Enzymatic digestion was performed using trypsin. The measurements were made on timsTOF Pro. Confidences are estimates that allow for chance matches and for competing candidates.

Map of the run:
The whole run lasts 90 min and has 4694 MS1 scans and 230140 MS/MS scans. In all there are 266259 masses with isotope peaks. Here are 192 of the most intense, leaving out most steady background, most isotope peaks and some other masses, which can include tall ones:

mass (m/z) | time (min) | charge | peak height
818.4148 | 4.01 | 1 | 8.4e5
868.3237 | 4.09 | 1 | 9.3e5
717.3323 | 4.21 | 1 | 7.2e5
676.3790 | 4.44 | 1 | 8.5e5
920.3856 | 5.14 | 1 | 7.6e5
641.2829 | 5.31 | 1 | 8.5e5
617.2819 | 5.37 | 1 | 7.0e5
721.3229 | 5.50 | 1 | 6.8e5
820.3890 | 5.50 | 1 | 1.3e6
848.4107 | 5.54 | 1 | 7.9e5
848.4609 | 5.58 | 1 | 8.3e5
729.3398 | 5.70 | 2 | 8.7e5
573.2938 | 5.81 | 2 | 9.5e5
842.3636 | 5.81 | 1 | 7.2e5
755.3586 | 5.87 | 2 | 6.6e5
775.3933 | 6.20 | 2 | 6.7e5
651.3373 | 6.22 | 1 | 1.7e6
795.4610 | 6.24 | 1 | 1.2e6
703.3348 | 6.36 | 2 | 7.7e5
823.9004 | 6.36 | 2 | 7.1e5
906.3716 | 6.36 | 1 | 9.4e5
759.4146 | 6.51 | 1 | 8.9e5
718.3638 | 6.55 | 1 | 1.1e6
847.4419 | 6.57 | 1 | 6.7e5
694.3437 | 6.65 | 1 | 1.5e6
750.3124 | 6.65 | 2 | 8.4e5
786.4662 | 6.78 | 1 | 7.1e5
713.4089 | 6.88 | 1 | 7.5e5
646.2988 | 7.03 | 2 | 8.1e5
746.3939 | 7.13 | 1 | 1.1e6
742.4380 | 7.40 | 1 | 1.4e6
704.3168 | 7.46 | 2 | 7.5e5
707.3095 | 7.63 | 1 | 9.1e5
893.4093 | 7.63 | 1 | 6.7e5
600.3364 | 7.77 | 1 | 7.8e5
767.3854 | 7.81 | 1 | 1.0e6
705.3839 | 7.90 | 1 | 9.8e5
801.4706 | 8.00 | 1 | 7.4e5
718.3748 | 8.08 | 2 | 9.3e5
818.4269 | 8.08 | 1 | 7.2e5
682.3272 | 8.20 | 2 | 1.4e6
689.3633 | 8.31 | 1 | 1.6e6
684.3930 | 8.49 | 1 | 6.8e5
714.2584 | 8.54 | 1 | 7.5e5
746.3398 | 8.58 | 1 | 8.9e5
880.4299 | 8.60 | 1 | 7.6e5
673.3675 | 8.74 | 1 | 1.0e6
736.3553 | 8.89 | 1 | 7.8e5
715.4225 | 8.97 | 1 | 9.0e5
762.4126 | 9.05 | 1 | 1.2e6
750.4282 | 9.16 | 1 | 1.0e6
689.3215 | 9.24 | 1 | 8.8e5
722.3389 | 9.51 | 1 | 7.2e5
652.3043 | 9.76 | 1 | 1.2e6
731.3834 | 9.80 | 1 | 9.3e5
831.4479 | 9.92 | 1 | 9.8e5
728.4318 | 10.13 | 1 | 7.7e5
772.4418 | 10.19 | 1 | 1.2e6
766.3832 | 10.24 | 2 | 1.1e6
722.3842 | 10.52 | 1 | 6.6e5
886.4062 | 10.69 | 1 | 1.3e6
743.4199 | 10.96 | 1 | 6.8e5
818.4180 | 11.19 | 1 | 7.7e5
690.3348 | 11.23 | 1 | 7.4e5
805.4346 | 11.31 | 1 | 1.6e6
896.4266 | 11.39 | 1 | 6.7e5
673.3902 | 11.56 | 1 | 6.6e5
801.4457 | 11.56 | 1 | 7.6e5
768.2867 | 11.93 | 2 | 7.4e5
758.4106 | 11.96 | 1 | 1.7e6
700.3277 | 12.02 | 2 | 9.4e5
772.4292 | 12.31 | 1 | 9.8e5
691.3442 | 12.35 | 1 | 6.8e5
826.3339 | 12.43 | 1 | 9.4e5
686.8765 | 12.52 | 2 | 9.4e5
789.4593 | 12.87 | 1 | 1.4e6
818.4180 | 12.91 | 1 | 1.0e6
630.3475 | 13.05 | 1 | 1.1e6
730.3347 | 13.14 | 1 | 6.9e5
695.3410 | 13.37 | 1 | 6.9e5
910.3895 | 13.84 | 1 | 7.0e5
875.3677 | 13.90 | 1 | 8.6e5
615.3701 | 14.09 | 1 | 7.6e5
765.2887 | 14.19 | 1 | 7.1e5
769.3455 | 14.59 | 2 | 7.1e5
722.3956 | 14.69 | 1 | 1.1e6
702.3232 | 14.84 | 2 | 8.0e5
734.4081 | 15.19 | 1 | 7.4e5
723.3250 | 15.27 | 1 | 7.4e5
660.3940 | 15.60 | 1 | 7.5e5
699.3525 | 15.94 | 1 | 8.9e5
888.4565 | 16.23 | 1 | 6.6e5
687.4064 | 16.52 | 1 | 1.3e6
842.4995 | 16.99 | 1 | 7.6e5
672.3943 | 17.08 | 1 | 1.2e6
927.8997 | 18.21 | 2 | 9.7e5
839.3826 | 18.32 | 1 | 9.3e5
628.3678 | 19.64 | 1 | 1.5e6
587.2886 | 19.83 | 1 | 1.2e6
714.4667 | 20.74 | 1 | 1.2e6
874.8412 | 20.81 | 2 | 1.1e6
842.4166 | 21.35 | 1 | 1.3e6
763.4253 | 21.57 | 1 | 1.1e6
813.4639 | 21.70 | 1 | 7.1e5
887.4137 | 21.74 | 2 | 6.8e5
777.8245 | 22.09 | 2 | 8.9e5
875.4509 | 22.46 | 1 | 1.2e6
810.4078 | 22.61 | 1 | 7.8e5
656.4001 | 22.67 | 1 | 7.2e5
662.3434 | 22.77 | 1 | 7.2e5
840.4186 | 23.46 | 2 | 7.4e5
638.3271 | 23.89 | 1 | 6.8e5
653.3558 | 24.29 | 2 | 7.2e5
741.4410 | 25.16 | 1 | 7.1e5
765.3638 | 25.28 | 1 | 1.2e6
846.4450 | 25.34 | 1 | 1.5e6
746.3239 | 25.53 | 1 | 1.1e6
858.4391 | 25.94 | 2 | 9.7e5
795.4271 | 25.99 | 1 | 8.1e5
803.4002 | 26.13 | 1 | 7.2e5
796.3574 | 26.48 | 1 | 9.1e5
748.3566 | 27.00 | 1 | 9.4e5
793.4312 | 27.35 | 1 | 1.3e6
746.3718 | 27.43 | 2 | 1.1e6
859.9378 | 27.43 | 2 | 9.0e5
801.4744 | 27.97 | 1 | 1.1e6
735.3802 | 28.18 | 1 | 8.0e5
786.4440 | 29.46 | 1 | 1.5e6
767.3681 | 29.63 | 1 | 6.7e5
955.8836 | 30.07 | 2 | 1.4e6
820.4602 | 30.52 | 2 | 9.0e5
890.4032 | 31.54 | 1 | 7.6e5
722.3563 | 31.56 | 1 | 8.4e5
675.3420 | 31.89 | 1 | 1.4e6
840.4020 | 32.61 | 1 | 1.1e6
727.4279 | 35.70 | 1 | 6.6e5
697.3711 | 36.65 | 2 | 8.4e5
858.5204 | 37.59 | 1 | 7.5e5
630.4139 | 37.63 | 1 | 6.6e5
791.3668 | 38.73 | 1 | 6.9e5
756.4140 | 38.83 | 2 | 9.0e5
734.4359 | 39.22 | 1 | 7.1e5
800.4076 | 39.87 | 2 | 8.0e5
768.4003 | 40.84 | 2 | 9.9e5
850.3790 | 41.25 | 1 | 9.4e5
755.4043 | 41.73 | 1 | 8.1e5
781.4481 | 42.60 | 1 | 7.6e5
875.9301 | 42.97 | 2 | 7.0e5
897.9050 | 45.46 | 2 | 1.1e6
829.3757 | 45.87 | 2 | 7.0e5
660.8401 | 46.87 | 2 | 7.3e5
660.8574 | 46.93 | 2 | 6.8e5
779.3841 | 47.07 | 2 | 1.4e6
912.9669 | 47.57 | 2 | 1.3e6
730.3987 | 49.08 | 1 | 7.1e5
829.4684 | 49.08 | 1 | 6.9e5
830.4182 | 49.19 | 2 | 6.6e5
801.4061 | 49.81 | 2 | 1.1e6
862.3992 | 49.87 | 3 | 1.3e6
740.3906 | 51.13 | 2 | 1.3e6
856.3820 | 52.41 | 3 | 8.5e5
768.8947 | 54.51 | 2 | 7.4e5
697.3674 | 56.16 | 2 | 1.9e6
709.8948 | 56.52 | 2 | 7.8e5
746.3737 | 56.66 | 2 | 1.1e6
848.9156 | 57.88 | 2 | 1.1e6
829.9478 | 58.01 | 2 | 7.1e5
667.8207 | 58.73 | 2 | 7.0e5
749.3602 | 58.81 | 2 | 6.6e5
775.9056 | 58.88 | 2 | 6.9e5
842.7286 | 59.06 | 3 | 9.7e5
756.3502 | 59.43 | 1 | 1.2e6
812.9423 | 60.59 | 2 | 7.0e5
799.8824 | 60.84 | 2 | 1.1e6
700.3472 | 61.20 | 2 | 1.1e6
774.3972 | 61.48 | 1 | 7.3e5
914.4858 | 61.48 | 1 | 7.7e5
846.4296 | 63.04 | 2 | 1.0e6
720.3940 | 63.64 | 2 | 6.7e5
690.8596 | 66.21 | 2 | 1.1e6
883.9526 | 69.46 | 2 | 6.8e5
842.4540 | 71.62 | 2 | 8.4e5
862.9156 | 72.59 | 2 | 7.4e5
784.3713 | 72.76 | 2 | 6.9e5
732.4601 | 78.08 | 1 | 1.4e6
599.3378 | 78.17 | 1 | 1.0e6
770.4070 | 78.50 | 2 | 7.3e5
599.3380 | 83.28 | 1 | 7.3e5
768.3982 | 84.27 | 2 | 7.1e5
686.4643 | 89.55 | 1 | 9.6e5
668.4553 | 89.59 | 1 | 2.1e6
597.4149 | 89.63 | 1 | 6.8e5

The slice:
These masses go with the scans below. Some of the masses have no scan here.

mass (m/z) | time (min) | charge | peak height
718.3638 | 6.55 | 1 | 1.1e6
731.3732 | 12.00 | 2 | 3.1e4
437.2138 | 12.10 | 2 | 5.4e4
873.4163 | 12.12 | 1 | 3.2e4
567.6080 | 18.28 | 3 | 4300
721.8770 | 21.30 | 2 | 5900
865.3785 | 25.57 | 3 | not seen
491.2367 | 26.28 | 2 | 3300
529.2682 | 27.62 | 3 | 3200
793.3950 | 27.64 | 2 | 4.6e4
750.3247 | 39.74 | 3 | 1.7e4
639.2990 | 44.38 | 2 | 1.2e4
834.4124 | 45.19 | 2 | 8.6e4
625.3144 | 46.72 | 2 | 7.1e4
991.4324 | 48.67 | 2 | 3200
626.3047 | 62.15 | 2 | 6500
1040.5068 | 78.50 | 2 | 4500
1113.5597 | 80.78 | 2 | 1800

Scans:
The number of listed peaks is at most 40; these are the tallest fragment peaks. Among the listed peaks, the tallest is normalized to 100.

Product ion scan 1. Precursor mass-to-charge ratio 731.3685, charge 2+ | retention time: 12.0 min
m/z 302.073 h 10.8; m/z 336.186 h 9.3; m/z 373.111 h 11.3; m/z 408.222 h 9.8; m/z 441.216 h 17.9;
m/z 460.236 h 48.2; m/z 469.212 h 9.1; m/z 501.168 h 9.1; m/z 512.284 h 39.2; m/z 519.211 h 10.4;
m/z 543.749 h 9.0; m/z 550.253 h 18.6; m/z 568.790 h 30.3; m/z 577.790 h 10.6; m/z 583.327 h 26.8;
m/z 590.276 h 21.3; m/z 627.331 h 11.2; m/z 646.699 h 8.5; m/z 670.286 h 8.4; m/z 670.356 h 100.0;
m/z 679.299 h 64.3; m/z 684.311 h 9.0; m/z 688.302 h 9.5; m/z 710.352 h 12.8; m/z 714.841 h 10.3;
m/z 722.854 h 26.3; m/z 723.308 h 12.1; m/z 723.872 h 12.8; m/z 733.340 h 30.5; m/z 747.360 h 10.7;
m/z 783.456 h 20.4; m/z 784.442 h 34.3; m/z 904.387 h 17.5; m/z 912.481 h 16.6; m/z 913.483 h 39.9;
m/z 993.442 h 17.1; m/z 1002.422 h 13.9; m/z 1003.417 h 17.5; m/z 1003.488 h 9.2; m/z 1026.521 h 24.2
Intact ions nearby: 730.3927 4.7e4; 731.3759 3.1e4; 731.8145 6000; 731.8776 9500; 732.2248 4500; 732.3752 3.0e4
Marked peaks: 512.284 [y4], 550.253 [b5], 568.790 [y10-H2O++], 577.790 [y10++], 583.327 [y5], 627.331 [y11++], 670.356 [y6], 679.299 [b6], 722.854 [p-NH3++], 783.456 [y7], 912.481 [y8], 1026.521 [y9]
Peptide call: (pyro)-EPVQNEISATHVR
P(correct): 0.75
Also possible: other (0.25)

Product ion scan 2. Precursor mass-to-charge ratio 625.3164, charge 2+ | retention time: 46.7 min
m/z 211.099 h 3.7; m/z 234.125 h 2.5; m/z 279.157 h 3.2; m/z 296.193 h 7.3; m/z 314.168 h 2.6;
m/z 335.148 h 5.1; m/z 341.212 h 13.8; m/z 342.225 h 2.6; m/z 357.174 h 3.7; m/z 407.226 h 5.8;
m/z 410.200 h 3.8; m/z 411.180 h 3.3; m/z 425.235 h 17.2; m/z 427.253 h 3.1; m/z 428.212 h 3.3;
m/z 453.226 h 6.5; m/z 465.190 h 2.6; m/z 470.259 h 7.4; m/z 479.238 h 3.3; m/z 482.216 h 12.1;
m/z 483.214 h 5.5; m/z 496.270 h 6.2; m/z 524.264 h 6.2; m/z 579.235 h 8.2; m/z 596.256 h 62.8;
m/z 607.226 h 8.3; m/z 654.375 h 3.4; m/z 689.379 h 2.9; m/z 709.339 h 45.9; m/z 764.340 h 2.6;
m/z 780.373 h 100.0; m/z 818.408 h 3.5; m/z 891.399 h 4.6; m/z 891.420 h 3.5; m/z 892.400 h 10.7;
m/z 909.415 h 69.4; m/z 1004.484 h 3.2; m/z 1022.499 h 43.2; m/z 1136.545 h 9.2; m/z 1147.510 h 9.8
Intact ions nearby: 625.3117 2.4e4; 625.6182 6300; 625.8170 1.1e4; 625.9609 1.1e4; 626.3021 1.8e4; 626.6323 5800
Marked peaks: 314.168 [internal-LEA], 335.148 [y2], 341.212 [b3], 357.174 [internal-NLE], 427.253 [internal-LEAI], 428.212 [internal-NLEA], 453.226 [b4-NH3], 465.190 [y3-NH3], 470.259 [b4], 482.216 [y3], 524.264 [b5-NH3], 579.235 [y4-NH3], 596.256 [y4], 654.375 [b6], 709.339 [y5], 780.373 [y6], 891.420 [y7-H2O], 892.400 [y7-NH3], 909.415 [y7], 1004.484 [y8-H2O], 1022.499 [y8], 1136.545 [y9]
Peptide call: LNLEAINFC(cam)R
P(correct): 0.99

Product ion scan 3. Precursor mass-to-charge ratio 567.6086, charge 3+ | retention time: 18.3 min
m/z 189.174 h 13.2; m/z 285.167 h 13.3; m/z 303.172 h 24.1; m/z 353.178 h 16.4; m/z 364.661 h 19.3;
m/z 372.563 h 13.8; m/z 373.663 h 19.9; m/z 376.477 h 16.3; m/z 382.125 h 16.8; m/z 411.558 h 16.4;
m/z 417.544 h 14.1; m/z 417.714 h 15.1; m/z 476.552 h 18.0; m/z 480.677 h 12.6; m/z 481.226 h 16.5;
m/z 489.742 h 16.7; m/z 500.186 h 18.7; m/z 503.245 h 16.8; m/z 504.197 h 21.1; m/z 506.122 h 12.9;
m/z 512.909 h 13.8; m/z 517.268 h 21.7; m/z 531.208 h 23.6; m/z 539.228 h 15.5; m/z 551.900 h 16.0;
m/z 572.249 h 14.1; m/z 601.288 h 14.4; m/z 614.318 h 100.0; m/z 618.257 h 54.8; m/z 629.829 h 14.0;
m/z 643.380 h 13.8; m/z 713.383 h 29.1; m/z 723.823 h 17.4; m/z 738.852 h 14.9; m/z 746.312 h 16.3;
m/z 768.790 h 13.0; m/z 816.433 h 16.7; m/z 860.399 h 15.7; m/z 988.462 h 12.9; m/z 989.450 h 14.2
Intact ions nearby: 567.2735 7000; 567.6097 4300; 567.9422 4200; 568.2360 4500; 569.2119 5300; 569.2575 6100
Marked peaks: 303.172 [y2], 364.661 [b6-H2O++], 373.663 [b6++], 382.125 [b3], 517.268 [y4], 614.318 [y5], 618.257 [b5], 713.383 [y6], 746.312 [b6]
Peptide call: EDHHVQLEVPVDQR
P(correct): 0.90

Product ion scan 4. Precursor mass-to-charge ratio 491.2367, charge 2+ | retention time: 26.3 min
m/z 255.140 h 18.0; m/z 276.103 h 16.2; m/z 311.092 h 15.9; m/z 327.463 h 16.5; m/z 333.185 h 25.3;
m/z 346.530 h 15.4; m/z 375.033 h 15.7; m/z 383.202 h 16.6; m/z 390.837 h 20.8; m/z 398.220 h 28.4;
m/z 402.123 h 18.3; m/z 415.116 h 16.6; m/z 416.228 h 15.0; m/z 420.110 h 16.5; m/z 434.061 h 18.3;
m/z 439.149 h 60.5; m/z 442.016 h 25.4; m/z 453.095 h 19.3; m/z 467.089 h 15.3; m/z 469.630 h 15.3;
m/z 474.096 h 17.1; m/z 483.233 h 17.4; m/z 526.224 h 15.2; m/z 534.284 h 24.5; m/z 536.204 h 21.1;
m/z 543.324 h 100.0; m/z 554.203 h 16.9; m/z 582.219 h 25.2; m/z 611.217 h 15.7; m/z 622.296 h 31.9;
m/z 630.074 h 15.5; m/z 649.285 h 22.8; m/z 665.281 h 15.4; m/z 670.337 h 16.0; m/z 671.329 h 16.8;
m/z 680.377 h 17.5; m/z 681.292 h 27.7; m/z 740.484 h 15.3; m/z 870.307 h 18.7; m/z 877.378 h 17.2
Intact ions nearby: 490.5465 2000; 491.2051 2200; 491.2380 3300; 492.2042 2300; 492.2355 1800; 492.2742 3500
Marked peaks: 333.185 [y2], 439.149 [b4], 536.204 [b5], 543.324 [y4], 649.285 [b6], 680.377 [y5]
Peptide call: DDAHPLWK
P(correct): 0.95

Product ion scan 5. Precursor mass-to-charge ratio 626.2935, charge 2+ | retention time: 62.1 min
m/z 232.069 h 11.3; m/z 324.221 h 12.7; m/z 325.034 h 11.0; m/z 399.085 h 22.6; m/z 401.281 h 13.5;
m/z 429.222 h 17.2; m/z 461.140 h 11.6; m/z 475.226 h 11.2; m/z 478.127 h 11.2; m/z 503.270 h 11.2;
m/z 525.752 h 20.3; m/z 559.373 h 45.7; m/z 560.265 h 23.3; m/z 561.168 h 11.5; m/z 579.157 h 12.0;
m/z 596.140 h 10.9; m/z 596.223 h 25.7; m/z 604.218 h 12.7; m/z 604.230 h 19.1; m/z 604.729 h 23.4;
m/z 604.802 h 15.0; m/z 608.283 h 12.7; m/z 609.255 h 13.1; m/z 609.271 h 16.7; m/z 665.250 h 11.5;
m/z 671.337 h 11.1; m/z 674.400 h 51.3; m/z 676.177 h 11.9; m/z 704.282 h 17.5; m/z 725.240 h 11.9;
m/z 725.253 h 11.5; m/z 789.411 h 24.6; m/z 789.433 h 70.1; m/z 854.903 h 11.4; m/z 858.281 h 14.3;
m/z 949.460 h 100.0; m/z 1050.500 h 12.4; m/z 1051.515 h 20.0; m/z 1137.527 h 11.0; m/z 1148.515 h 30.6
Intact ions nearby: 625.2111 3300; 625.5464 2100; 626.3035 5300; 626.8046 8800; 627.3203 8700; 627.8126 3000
Marked peaks: 475.226 [y8++], 525.752 [y9++], 559.373 [y5], 560.265 [y10-H2O++], 674.400 [y6], 676.177 [b6-NH3], 789.433 [y7], 949.460 [y8], 1050.500 [y9], 1137.527 [y10]
Peptide call: NSTC(cam)DDSILVK
P(correct): 0.99

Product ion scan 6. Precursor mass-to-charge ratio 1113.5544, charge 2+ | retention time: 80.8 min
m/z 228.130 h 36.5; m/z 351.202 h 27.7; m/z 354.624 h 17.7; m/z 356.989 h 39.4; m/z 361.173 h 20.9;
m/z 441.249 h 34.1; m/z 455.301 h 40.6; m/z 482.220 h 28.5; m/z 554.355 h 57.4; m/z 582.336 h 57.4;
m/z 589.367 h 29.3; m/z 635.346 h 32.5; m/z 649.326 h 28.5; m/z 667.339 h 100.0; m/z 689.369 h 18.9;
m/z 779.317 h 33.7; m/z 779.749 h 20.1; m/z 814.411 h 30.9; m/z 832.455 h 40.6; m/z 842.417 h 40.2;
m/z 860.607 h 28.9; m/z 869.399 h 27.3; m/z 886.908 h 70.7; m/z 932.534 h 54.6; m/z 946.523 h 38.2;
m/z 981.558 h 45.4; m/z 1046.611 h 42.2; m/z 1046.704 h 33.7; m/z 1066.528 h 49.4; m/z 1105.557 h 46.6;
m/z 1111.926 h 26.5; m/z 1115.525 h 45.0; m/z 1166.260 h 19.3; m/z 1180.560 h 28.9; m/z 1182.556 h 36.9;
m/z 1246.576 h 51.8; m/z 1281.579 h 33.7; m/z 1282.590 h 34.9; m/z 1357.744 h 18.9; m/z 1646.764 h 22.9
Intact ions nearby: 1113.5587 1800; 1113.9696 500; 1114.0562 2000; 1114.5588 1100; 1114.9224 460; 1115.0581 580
Marked peaks: 228.130 [b2], 441.249 [y3], 649.326 [y5-H2O], 667.339 [y5], 832.455 [b7], 869.399 [y7], 886.908 [y15++], 1180.560 [y10], 1281.579 [y11], 1282.590 [y11 M+1], 1357.744 [b12]
Peptide call: LNLLQSYLTDPVSDPEFFK
P(correct): 0.90

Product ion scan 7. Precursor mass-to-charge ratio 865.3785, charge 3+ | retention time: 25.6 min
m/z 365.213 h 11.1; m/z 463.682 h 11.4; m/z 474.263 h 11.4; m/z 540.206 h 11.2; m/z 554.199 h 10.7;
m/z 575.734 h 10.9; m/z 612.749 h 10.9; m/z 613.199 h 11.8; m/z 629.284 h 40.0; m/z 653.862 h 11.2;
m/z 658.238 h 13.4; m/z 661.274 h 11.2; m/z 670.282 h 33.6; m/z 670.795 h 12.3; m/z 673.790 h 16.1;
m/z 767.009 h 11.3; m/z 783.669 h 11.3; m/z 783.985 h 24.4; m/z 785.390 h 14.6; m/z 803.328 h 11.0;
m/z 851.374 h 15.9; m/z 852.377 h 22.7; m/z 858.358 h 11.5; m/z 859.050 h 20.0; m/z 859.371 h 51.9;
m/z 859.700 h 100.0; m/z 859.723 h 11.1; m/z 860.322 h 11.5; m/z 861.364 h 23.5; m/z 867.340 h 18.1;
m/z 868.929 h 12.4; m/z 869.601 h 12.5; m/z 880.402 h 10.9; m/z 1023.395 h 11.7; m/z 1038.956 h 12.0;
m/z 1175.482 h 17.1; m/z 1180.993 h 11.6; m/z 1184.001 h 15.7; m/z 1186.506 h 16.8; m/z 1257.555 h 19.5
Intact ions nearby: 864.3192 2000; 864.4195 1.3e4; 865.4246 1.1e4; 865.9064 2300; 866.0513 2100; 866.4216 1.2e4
Marked peaks: none made
Peptide call: unknown

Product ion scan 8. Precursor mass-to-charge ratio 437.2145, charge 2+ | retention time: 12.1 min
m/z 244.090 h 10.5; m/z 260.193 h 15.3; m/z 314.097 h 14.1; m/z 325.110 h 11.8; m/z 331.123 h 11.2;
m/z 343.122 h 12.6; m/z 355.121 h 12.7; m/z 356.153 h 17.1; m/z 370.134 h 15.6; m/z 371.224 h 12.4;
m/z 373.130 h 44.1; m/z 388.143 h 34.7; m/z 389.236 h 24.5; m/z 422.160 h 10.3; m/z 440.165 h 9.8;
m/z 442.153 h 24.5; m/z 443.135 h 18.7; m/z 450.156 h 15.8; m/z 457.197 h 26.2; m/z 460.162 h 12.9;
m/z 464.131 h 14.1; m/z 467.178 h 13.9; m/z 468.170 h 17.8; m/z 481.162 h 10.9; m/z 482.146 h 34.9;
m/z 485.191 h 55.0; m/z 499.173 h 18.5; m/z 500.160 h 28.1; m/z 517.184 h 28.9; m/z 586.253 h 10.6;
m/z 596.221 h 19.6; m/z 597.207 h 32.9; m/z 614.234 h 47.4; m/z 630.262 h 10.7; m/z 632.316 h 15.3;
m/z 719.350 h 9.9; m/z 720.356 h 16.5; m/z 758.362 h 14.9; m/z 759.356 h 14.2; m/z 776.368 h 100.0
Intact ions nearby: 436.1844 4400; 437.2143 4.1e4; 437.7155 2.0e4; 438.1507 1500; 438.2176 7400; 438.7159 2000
Marked peaks: 244.090 [internal-NE], 260.193 [y2], 331.123 [internal-SNE], 355.121 [internal-NEE-H2O], 356.153 [b4], 371.224 [y3-H2O], 373.130 [internal-NEE], 388.143 [internal-GSNE], 389.236 [y3], 457.197 [a5], 460.162 [internal-SNEE], 467.178 [b5-H2O], 468.170 [b5-NH3], 485.191 [b5], 596.221 [b6-H2O], 597.207 [b6-NH3], 614.234 [b6], 632.316 [y5], 719.350 [y6], 758.362 [y7-H2O], 776.368 [y7]
Peptide call: PGSNEEIK
P(correct): 0.99

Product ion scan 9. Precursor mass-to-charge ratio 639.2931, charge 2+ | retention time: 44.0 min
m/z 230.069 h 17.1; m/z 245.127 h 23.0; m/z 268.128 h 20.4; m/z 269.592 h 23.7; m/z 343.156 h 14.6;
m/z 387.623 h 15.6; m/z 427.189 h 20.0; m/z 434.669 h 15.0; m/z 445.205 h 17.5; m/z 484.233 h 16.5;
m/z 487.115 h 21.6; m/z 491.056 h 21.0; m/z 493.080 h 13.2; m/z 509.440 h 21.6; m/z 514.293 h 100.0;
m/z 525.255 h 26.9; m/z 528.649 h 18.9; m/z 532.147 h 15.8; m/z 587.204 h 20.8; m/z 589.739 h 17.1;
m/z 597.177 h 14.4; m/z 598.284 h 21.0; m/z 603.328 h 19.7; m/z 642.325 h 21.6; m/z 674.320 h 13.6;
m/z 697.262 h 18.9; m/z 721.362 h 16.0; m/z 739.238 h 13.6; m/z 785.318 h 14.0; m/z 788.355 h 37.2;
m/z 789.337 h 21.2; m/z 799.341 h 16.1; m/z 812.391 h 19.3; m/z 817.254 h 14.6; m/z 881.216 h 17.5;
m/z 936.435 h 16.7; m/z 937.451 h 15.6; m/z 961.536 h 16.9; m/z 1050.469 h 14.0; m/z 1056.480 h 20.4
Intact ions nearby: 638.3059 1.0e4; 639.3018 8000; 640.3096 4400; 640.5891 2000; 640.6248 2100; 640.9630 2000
Marked peaks: 343.156 [b3], 514.293 [y4], 674.320 [y5], 1050.469 [y8]
Peptide call: INDFNC(cam)PEIR
P(correct): 0.75
Also possible: other (0.25)

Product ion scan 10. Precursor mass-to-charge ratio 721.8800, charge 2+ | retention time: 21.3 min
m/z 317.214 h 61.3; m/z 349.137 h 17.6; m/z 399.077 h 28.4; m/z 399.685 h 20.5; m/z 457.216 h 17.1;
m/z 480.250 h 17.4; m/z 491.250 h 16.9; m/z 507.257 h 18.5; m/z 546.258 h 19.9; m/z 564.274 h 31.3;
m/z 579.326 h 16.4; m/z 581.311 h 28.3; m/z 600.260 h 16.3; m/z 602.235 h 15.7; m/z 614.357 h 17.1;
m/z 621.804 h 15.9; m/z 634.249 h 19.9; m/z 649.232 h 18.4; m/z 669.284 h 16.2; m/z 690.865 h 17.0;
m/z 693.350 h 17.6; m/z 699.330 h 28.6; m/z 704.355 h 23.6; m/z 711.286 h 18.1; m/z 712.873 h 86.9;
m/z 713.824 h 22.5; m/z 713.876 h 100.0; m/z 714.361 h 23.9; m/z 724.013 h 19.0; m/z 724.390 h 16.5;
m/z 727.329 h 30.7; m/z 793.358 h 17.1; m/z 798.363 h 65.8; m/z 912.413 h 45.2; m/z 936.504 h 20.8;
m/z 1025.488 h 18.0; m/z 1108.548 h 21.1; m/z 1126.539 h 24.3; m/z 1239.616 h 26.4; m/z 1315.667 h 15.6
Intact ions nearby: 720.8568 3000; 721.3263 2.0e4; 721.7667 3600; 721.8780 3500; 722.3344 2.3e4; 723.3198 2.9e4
Marked peaks: 317.214 [y3], 399.685 [b8++], 507.257 [b5], 546.258 [b6-H2O], 564.274 [b6], 712.873 [p-H2O++], 727.329 [b7], 798.363 [b8], 912.413 [b9], 936.504 [y9], 1025.488 [b10], 1108.548 [b11-H2O], 1126.539 [b11], 1239.616 [b12]
Peptide call: KGTGYGYANITIGK
P(correct): 0.99

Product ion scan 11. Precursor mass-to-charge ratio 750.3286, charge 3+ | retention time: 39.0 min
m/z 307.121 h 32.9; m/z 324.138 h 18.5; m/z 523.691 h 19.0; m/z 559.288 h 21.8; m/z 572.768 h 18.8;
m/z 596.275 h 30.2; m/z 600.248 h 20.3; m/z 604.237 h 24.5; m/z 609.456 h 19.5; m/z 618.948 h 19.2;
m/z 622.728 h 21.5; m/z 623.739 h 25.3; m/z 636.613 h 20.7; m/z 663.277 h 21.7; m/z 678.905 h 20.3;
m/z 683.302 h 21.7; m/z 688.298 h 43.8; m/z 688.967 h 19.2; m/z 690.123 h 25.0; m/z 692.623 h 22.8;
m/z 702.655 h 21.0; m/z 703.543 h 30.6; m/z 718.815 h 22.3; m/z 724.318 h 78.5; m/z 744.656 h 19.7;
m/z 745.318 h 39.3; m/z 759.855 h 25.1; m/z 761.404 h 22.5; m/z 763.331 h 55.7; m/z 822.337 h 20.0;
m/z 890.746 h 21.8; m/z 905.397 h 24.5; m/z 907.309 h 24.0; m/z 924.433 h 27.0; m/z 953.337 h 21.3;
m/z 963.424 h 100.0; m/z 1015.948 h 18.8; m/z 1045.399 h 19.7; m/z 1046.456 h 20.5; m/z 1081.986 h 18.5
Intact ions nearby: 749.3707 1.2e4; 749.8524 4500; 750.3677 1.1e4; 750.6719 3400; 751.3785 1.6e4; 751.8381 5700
Marked peaks: 663.277 [b10++], 688.298 [y17+++], 724.318 [y6], 744.656 [p-NH3+++], 759.855 [y13++], 763.331 [b12++], 924.433 [y8], 963.424 [y16++]
Peptide call: WHYN(deam)EQSLHESLFGEESR
P(correct): 0.50
Also possible: other (0.50)

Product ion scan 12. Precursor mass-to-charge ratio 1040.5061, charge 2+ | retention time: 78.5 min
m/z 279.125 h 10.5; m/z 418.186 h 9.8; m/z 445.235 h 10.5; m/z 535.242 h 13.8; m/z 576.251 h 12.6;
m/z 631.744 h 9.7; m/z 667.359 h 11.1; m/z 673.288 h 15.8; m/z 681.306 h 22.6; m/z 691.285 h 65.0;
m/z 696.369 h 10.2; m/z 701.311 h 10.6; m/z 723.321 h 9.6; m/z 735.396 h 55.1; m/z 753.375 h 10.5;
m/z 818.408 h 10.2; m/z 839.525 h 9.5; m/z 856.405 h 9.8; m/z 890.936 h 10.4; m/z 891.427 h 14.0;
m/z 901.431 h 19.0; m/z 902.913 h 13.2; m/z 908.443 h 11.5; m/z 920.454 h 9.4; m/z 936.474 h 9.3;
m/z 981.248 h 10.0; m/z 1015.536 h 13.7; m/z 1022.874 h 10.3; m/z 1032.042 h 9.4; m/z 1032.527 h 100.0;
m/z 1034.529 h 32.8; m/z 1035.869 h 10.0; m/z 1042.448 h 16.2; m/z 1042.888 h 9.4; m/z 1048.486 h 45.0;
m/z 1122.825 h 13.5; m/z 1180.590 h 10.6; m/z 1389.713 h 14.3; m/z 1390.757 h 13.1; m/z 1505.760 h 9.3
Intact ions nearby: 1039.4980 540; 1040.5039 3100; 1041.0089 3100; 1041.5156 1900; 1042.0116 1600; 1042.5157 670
Marked peaks: 691.285 [b6], 735.396 [y7], 890.936 [y16++], 901.431 [b8], 1032.527 [y10], 1048.486 [b9], 1389.713 [y13]
Peptide call: GELFEDPLFPAEPSSLGFK
P(correct): 0.90

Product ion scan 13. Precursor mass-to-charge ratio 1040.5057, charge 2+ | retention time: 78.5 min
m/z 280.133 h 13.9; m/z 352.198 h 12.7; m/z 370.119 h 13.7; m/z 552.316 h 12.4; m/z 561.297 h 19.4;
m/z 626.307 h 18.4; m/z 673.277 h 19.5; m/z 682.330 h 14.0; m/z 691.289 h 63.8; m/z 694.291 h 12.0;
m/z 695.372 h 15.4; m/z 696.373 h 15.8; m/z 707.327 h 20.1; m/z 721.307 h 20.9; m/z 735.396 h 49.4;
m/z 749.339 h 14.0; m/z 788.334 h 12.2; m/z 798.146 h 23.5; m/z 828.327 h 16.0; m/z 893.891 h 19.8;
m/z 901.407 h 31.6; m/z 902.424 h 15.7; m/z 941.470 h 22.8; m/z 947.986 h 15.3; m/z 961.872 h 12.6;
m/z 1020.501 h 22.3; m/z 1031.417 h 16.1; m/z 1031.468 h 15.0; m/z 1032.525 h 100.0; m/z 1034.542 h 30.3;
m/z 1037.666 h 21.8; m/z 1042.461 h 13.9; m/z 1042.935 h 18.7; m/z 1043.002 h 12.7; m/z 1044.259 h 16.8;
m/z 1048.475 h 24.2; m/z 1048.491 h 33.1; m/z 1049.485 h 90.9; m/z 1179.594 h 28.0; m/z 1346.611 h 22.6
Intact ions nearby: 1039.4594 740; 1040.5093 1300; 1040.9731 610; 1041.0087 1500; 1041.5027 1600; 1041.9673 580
The same precursor as scan 12 and at about the same time. The peaks in common include scan 12's b6, b9, y7 and y10.
Marked peaks: 673.277 [b6-H2O], 691.289 [b6], 695.372 [y13++], 735.396 [y7], 788.334 [b7], 1020.501 [a9], 1032.525 [y10], 1048.491 [b9], 1179.594 [y11]
Peptide call: GELFEDPLFPAEPSSLGFK
P(correct): 0.90

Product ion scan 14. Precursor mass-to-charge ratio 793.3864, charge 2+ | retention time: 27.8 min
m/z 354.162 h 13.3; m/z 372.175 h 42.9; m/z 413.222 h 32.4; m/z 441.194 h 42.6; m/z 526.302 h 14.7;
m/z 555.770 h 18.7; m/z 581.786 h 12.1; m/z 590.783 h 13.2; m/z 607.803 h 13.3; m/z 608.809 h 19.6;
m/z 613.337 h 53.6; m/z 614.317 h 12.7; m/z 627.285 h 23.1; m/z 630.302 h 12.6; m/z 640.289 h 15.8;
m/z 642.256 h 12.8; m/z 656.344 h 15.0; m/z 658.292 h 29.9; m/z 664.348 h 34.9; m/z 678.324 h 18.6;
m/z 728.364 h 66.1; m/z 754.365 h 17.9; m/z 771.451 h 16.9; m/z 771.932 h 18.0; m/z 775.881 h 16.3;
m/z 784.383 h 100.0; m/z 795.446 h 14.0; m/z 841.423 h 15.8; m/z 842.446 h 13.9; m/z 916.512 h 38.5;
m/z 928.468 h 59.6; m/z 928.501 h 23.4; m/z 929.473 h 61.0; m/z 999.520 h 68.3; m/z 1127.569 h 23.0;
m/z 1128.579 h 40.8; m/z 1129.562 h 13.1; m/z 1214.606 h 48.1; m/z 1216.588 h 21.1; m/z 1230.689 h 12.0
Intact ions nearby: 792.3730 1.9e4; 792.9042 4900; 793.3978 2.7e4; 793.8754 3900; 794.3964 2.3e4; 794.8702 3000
Marked peaks: 354.162 [b3-H2O], 372.175 [b3], 413.222 [y3], 441.194 [b4-H2O], 526.302 [y4], 555.770 [y10-NH3++], 607.803 [y11++], 613.337 [y5], 630.302 [a6], 640.289 [b6-H2O], 658.292 [b6], 664.348 [y12++], 728.364 [y6], 784.383 [p-H2O++], 928.468 [y8], 929.473 [y8 M+1], 999.520 [y9], 1127.569 [y10], 1214.606 [y11]
Peptide call: EELSQASLDSITHR
P(correct): 0.99

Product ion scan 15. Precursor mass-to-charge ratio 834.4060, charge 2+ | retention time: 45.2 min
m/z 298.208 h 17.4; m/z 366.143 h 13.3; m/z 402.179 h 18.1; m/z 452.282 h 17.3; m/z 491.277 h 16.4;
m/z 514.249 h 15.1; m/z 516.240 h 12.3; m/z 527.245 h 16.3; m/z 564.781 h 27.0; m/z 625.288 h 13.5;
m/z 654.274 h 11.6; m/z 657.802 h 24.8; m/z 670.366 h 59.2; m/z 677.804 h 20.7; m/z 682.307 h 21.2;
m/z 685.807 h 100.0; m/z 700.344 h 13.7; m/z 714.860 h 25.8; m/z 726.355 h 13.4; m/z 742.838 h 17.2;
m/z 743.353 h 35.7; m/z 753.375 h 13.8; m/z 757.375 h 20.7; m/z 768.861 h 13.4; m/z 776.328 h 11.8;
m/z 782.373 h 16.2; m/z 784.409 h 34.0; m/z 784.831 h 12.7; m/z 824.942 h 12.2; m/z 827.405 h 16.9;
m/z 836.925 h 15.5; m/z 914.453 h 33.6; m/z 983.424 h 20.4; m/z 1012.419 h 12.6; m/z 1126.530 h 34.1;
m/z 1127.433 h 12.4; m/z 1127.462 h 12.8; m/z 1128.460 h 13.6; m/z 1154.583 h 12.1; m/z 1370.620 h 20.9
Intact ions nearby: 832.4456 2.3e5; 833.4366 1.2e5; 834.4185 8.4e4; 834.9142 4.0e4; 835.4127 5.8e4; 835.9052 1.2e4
Marked peaks: 298.208 [b3], 625.288 [y5], 682.307 [y6], 685.807 [y12++], 726.355 [b7], 1370.620 [y12]
Peptide call: ALLPTDDFLGHEDPK
P(correct): 0.90

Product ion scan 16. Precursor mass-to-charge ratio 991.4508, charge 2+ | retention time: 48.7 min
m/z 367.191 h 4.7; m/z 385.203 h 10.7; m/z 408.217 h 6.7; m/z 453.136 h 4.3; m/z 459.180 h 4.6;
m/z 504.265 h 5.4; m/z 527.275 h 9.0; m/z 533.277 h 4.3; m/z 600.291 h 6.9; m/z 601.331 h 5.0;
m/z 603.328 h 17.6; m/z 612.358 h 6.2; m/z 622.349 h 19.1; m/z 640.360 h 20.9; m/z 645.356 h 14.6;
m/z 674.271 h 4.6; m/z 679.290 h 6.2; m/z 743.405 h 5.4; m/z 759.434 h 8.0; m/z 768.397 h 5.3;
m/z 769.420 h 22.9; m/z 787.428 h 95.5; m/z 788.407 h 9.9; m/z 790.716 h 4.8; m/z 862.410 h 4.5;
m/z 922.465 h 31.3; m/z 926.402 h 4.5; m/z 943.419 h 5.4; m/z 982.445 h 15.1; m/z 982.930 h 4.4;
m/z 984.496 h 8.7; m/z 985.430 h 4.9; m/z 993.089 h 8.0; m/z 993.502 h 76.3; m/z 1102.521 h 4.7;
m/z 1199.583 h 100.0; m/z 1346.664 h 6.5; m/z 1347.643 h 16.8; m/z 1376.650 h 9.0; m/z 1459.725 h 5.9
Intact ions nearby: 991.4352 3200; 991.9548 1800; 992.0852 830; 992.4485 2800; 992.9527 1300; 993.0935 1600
Marked peaks: 459.180 [b5], 504.265 [y4], 603.328 [y5], 982.445 [p-H2O++], 982.930 [p-NH3++], 1376.650 [y12]
Peptide call: SAGNEFTQDQMGIVEDIK
P(correct): 0.60
Also possible: other (0.40)

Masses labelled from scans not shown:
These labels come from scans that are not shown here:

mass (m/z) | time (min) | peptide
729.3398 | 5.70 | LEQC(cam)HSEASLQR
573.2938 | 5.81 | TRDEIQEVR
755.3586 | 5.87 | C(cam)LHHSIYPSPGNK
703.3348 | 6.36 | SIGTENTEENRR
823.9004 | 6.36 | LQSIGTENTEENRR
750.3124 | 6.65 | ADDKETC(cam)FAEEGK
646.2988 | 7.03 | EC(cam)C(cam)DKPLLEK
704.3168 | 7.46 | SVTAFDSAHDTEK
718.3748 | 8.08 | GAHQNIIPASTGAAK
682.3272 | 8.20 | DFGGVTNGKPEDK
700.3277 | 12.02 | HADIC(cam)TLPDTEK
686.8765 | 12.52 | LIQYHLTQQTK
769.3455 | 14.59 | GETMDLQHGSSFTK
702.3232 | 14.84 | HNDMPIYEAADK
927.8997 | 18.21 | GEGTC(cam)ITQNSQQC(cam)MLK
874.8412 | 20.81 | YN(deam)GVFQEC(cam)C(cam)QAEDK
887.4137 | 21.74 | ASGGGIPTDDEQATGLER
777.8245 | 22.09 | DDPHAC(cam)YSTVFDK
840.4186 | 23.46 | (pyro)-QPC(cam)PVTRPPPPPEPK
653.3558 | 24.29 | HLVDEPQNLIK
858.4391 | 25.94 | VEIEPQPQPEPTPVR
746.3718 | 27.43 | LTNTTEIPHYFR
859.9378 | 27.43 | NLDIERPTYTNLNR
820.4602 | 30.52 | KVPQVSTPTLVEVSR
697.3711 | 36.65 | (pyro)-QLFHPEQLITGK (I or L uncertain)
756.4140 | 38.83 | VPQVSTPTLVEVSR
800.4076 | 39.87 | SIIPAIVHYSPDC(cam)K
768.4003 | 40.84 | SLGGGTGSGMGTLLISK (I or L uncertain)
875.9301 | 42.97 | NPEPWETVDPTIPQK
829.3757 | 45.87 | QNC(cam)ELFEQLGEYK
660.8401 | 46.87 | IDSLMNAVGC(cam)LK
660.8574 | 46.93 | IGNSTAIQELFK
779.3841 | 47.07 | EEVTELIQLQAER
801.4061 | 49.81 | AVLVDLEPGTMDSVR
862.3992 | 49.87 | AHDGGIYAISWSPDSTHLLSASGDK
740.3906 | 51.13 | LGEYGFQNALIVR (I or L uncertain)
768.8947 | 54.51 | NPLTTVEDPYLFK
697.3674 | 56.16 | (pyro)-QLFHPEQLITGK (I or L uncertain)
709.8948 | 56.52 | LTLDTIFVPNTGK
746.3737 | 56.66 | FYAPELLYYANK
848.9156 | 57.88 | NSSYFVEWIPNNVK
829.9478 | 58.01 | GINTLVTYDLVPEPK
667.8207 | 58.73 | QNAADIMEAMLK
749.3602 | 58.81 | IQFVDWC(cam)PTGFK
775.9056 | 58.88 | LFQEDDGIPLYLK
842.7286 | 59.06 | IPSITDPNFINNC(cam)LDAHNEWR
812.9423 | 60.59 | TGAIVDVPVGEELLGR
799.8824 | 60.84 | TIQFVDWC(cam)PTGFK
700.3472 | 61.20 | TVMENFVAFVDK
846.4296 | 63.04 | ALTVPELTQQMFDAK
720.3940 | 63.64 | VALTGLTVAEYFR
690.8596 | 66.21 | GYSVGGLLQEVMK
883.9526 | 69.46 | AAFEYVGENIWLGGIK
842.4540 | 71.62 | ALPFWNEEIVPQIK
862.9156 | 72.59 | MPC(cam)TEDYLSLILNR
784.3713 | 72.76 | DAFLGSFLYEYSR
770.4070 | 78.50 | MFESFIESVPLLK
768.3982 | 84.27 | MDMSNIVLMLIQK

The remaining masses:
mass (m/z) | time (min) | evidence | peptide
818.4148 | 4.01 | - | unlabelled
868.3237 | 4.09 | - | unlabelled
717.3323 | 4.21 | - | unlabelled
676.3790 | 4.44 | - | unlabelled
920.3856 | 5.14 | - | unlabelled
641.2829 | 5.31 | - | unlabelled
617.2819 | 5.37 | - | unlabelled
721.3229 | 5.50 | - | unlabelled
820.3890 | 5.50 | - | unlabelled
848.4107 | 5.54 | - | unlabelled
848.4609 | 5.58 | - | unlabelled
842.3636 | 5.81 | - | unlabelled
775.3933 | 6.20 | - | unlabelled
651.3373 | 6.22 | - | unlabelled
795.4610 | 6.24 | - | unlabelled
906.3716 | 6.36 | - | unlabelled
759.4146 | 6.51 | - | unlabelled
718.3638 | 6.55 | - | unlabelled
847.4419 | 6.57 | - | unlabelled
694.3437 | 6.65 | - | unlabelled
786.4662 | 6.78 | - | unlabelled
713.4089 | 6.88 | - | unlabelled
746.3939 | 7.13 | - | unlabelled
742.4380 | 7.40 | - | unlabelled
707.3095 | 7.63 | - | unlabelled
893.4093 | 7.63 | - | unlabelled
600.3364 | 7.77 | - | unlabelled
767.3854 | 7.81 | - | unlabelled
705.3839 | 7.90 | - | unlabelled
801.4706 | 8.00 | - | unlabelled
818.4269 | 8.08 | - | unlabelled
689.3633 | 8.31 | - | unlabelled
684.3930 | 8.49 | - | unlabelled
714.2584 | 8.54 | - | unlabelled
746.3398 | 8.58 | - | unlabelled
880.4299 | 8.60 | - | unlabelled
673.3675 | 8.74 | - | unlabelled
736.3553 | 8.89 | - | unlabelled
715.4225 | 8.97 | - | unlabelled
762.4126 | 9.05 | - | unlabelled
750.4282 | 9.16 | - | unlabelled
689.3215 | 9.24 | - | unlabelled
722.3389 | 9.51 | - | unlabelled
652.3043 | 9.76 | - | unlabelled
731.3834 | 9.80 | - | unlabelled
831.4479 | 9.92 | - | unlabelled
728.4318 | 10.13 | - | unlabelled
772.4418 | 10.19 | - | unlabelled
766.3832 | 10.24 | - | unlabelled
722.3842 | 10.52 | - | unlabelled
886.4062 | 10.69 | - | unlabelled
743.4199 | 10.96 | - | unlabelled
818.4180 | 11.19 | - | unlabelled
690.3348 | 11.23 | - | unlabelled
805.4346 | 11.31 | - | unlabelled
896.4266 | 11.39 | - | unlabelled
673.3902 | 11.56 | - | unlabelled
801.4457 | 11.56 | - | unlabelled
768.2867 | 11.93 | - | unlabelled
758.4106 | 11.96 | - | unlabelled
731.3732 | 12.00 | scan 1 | (pyro)-EPVQNEISATHVR (uncertain)
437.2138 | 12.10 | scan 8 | PGSNEEIK
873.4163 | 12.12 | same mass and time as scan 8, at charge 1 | PGSNEEIK
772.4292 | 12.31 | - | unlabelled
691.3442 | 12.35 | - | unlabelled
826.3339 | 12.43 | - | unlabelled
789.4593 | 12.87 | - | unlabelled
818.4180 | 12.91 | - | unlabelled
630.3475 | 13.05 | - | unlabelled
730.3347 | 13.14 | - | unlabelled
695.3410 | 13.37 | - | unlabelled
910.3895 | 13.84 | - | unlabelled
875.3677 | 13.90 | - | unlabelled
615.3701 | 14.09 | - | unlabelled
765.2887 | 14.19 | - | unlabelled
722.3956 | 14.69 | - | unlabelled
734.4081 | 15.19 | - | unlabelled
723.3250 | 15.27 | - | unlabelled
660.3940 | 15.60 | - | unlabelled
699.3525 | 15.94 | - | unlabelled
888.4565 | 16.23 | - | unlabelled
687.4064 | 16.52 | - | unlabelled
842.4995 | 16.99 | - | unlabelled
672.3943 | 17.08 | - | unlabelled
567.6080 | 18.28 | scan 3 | EDHHVQLEVPVDQR
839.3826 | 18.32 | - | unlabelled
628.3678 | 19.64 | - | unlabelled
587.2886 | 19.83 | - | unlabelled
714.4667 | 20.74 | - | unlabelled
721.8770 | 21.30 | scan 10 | KGTGYGYANITIGK
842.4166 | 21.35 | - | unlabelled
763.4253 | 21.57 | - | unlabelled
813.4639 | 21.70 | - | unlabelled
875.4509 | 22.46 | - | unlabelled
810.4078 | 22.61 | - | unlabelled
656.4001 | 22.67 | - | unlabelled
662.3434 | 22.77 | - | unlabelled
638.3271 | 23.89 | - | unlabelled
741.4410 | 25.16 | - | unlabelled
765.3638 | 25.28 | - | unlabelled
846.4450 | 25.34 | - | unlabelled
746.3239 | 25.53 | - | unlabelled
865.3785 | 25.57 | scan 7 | unlabelled
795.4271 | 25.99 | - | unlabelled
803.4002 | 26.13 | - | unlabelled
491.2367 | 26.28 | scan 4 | DDAHPLWK
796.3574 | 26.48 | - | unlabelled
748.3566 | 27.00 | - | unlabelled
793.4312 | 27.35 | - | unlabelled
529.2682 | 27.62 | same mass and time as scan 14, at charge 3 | EELSQASLDSITHR
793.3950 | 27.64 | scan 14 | EELSQASLDSITHR
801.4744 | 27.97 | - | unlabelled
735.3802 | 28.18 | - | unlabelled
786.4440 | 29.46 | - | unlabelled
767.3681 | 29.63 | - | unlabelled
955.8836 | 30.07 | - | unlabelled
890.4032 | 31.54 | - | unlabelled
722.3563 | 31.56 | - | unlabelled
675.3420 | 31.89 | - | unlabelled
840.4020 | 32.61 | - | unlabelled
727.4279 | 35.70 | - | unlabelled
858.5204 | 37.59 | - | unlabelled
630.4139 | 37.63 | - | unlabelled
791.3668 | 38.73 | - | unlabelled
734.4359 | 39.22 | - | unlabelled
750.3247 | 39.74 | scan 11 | WHYN(deam)EQSLHESLFGEESR (uncertain)
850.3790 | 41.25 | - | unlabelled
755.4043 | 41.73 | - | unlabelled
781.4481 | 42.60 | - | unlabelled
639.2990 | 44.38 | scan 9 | INDFNC(cam)PEIR (uncertain)
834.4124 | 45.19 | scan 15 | ALLPTDDFLGHEDPK
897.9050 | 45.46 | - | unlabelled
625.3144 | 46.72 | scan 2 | LNLEAINFC(cam)R
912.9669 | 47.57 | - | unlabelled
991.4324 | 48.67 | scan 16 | SAGNEFTQDQMGIVEDIK (uncertain)
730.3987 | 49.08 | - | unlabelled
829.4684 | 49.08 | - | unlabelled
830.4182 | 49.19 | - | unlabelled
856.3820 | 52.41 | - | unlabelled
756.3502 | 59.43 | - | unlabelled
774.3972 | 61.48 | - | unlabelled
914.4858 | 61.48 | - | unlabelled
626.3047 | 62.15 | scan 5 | NSTC(cam)DDSILVK
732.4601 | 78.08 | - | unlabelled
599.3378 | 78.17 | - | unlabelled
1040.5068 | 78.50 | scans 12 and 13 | GELFEDPLFPAEPSSLGFK
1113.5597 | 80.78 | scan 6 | LNLLQSYLTDPVSDPEFFK
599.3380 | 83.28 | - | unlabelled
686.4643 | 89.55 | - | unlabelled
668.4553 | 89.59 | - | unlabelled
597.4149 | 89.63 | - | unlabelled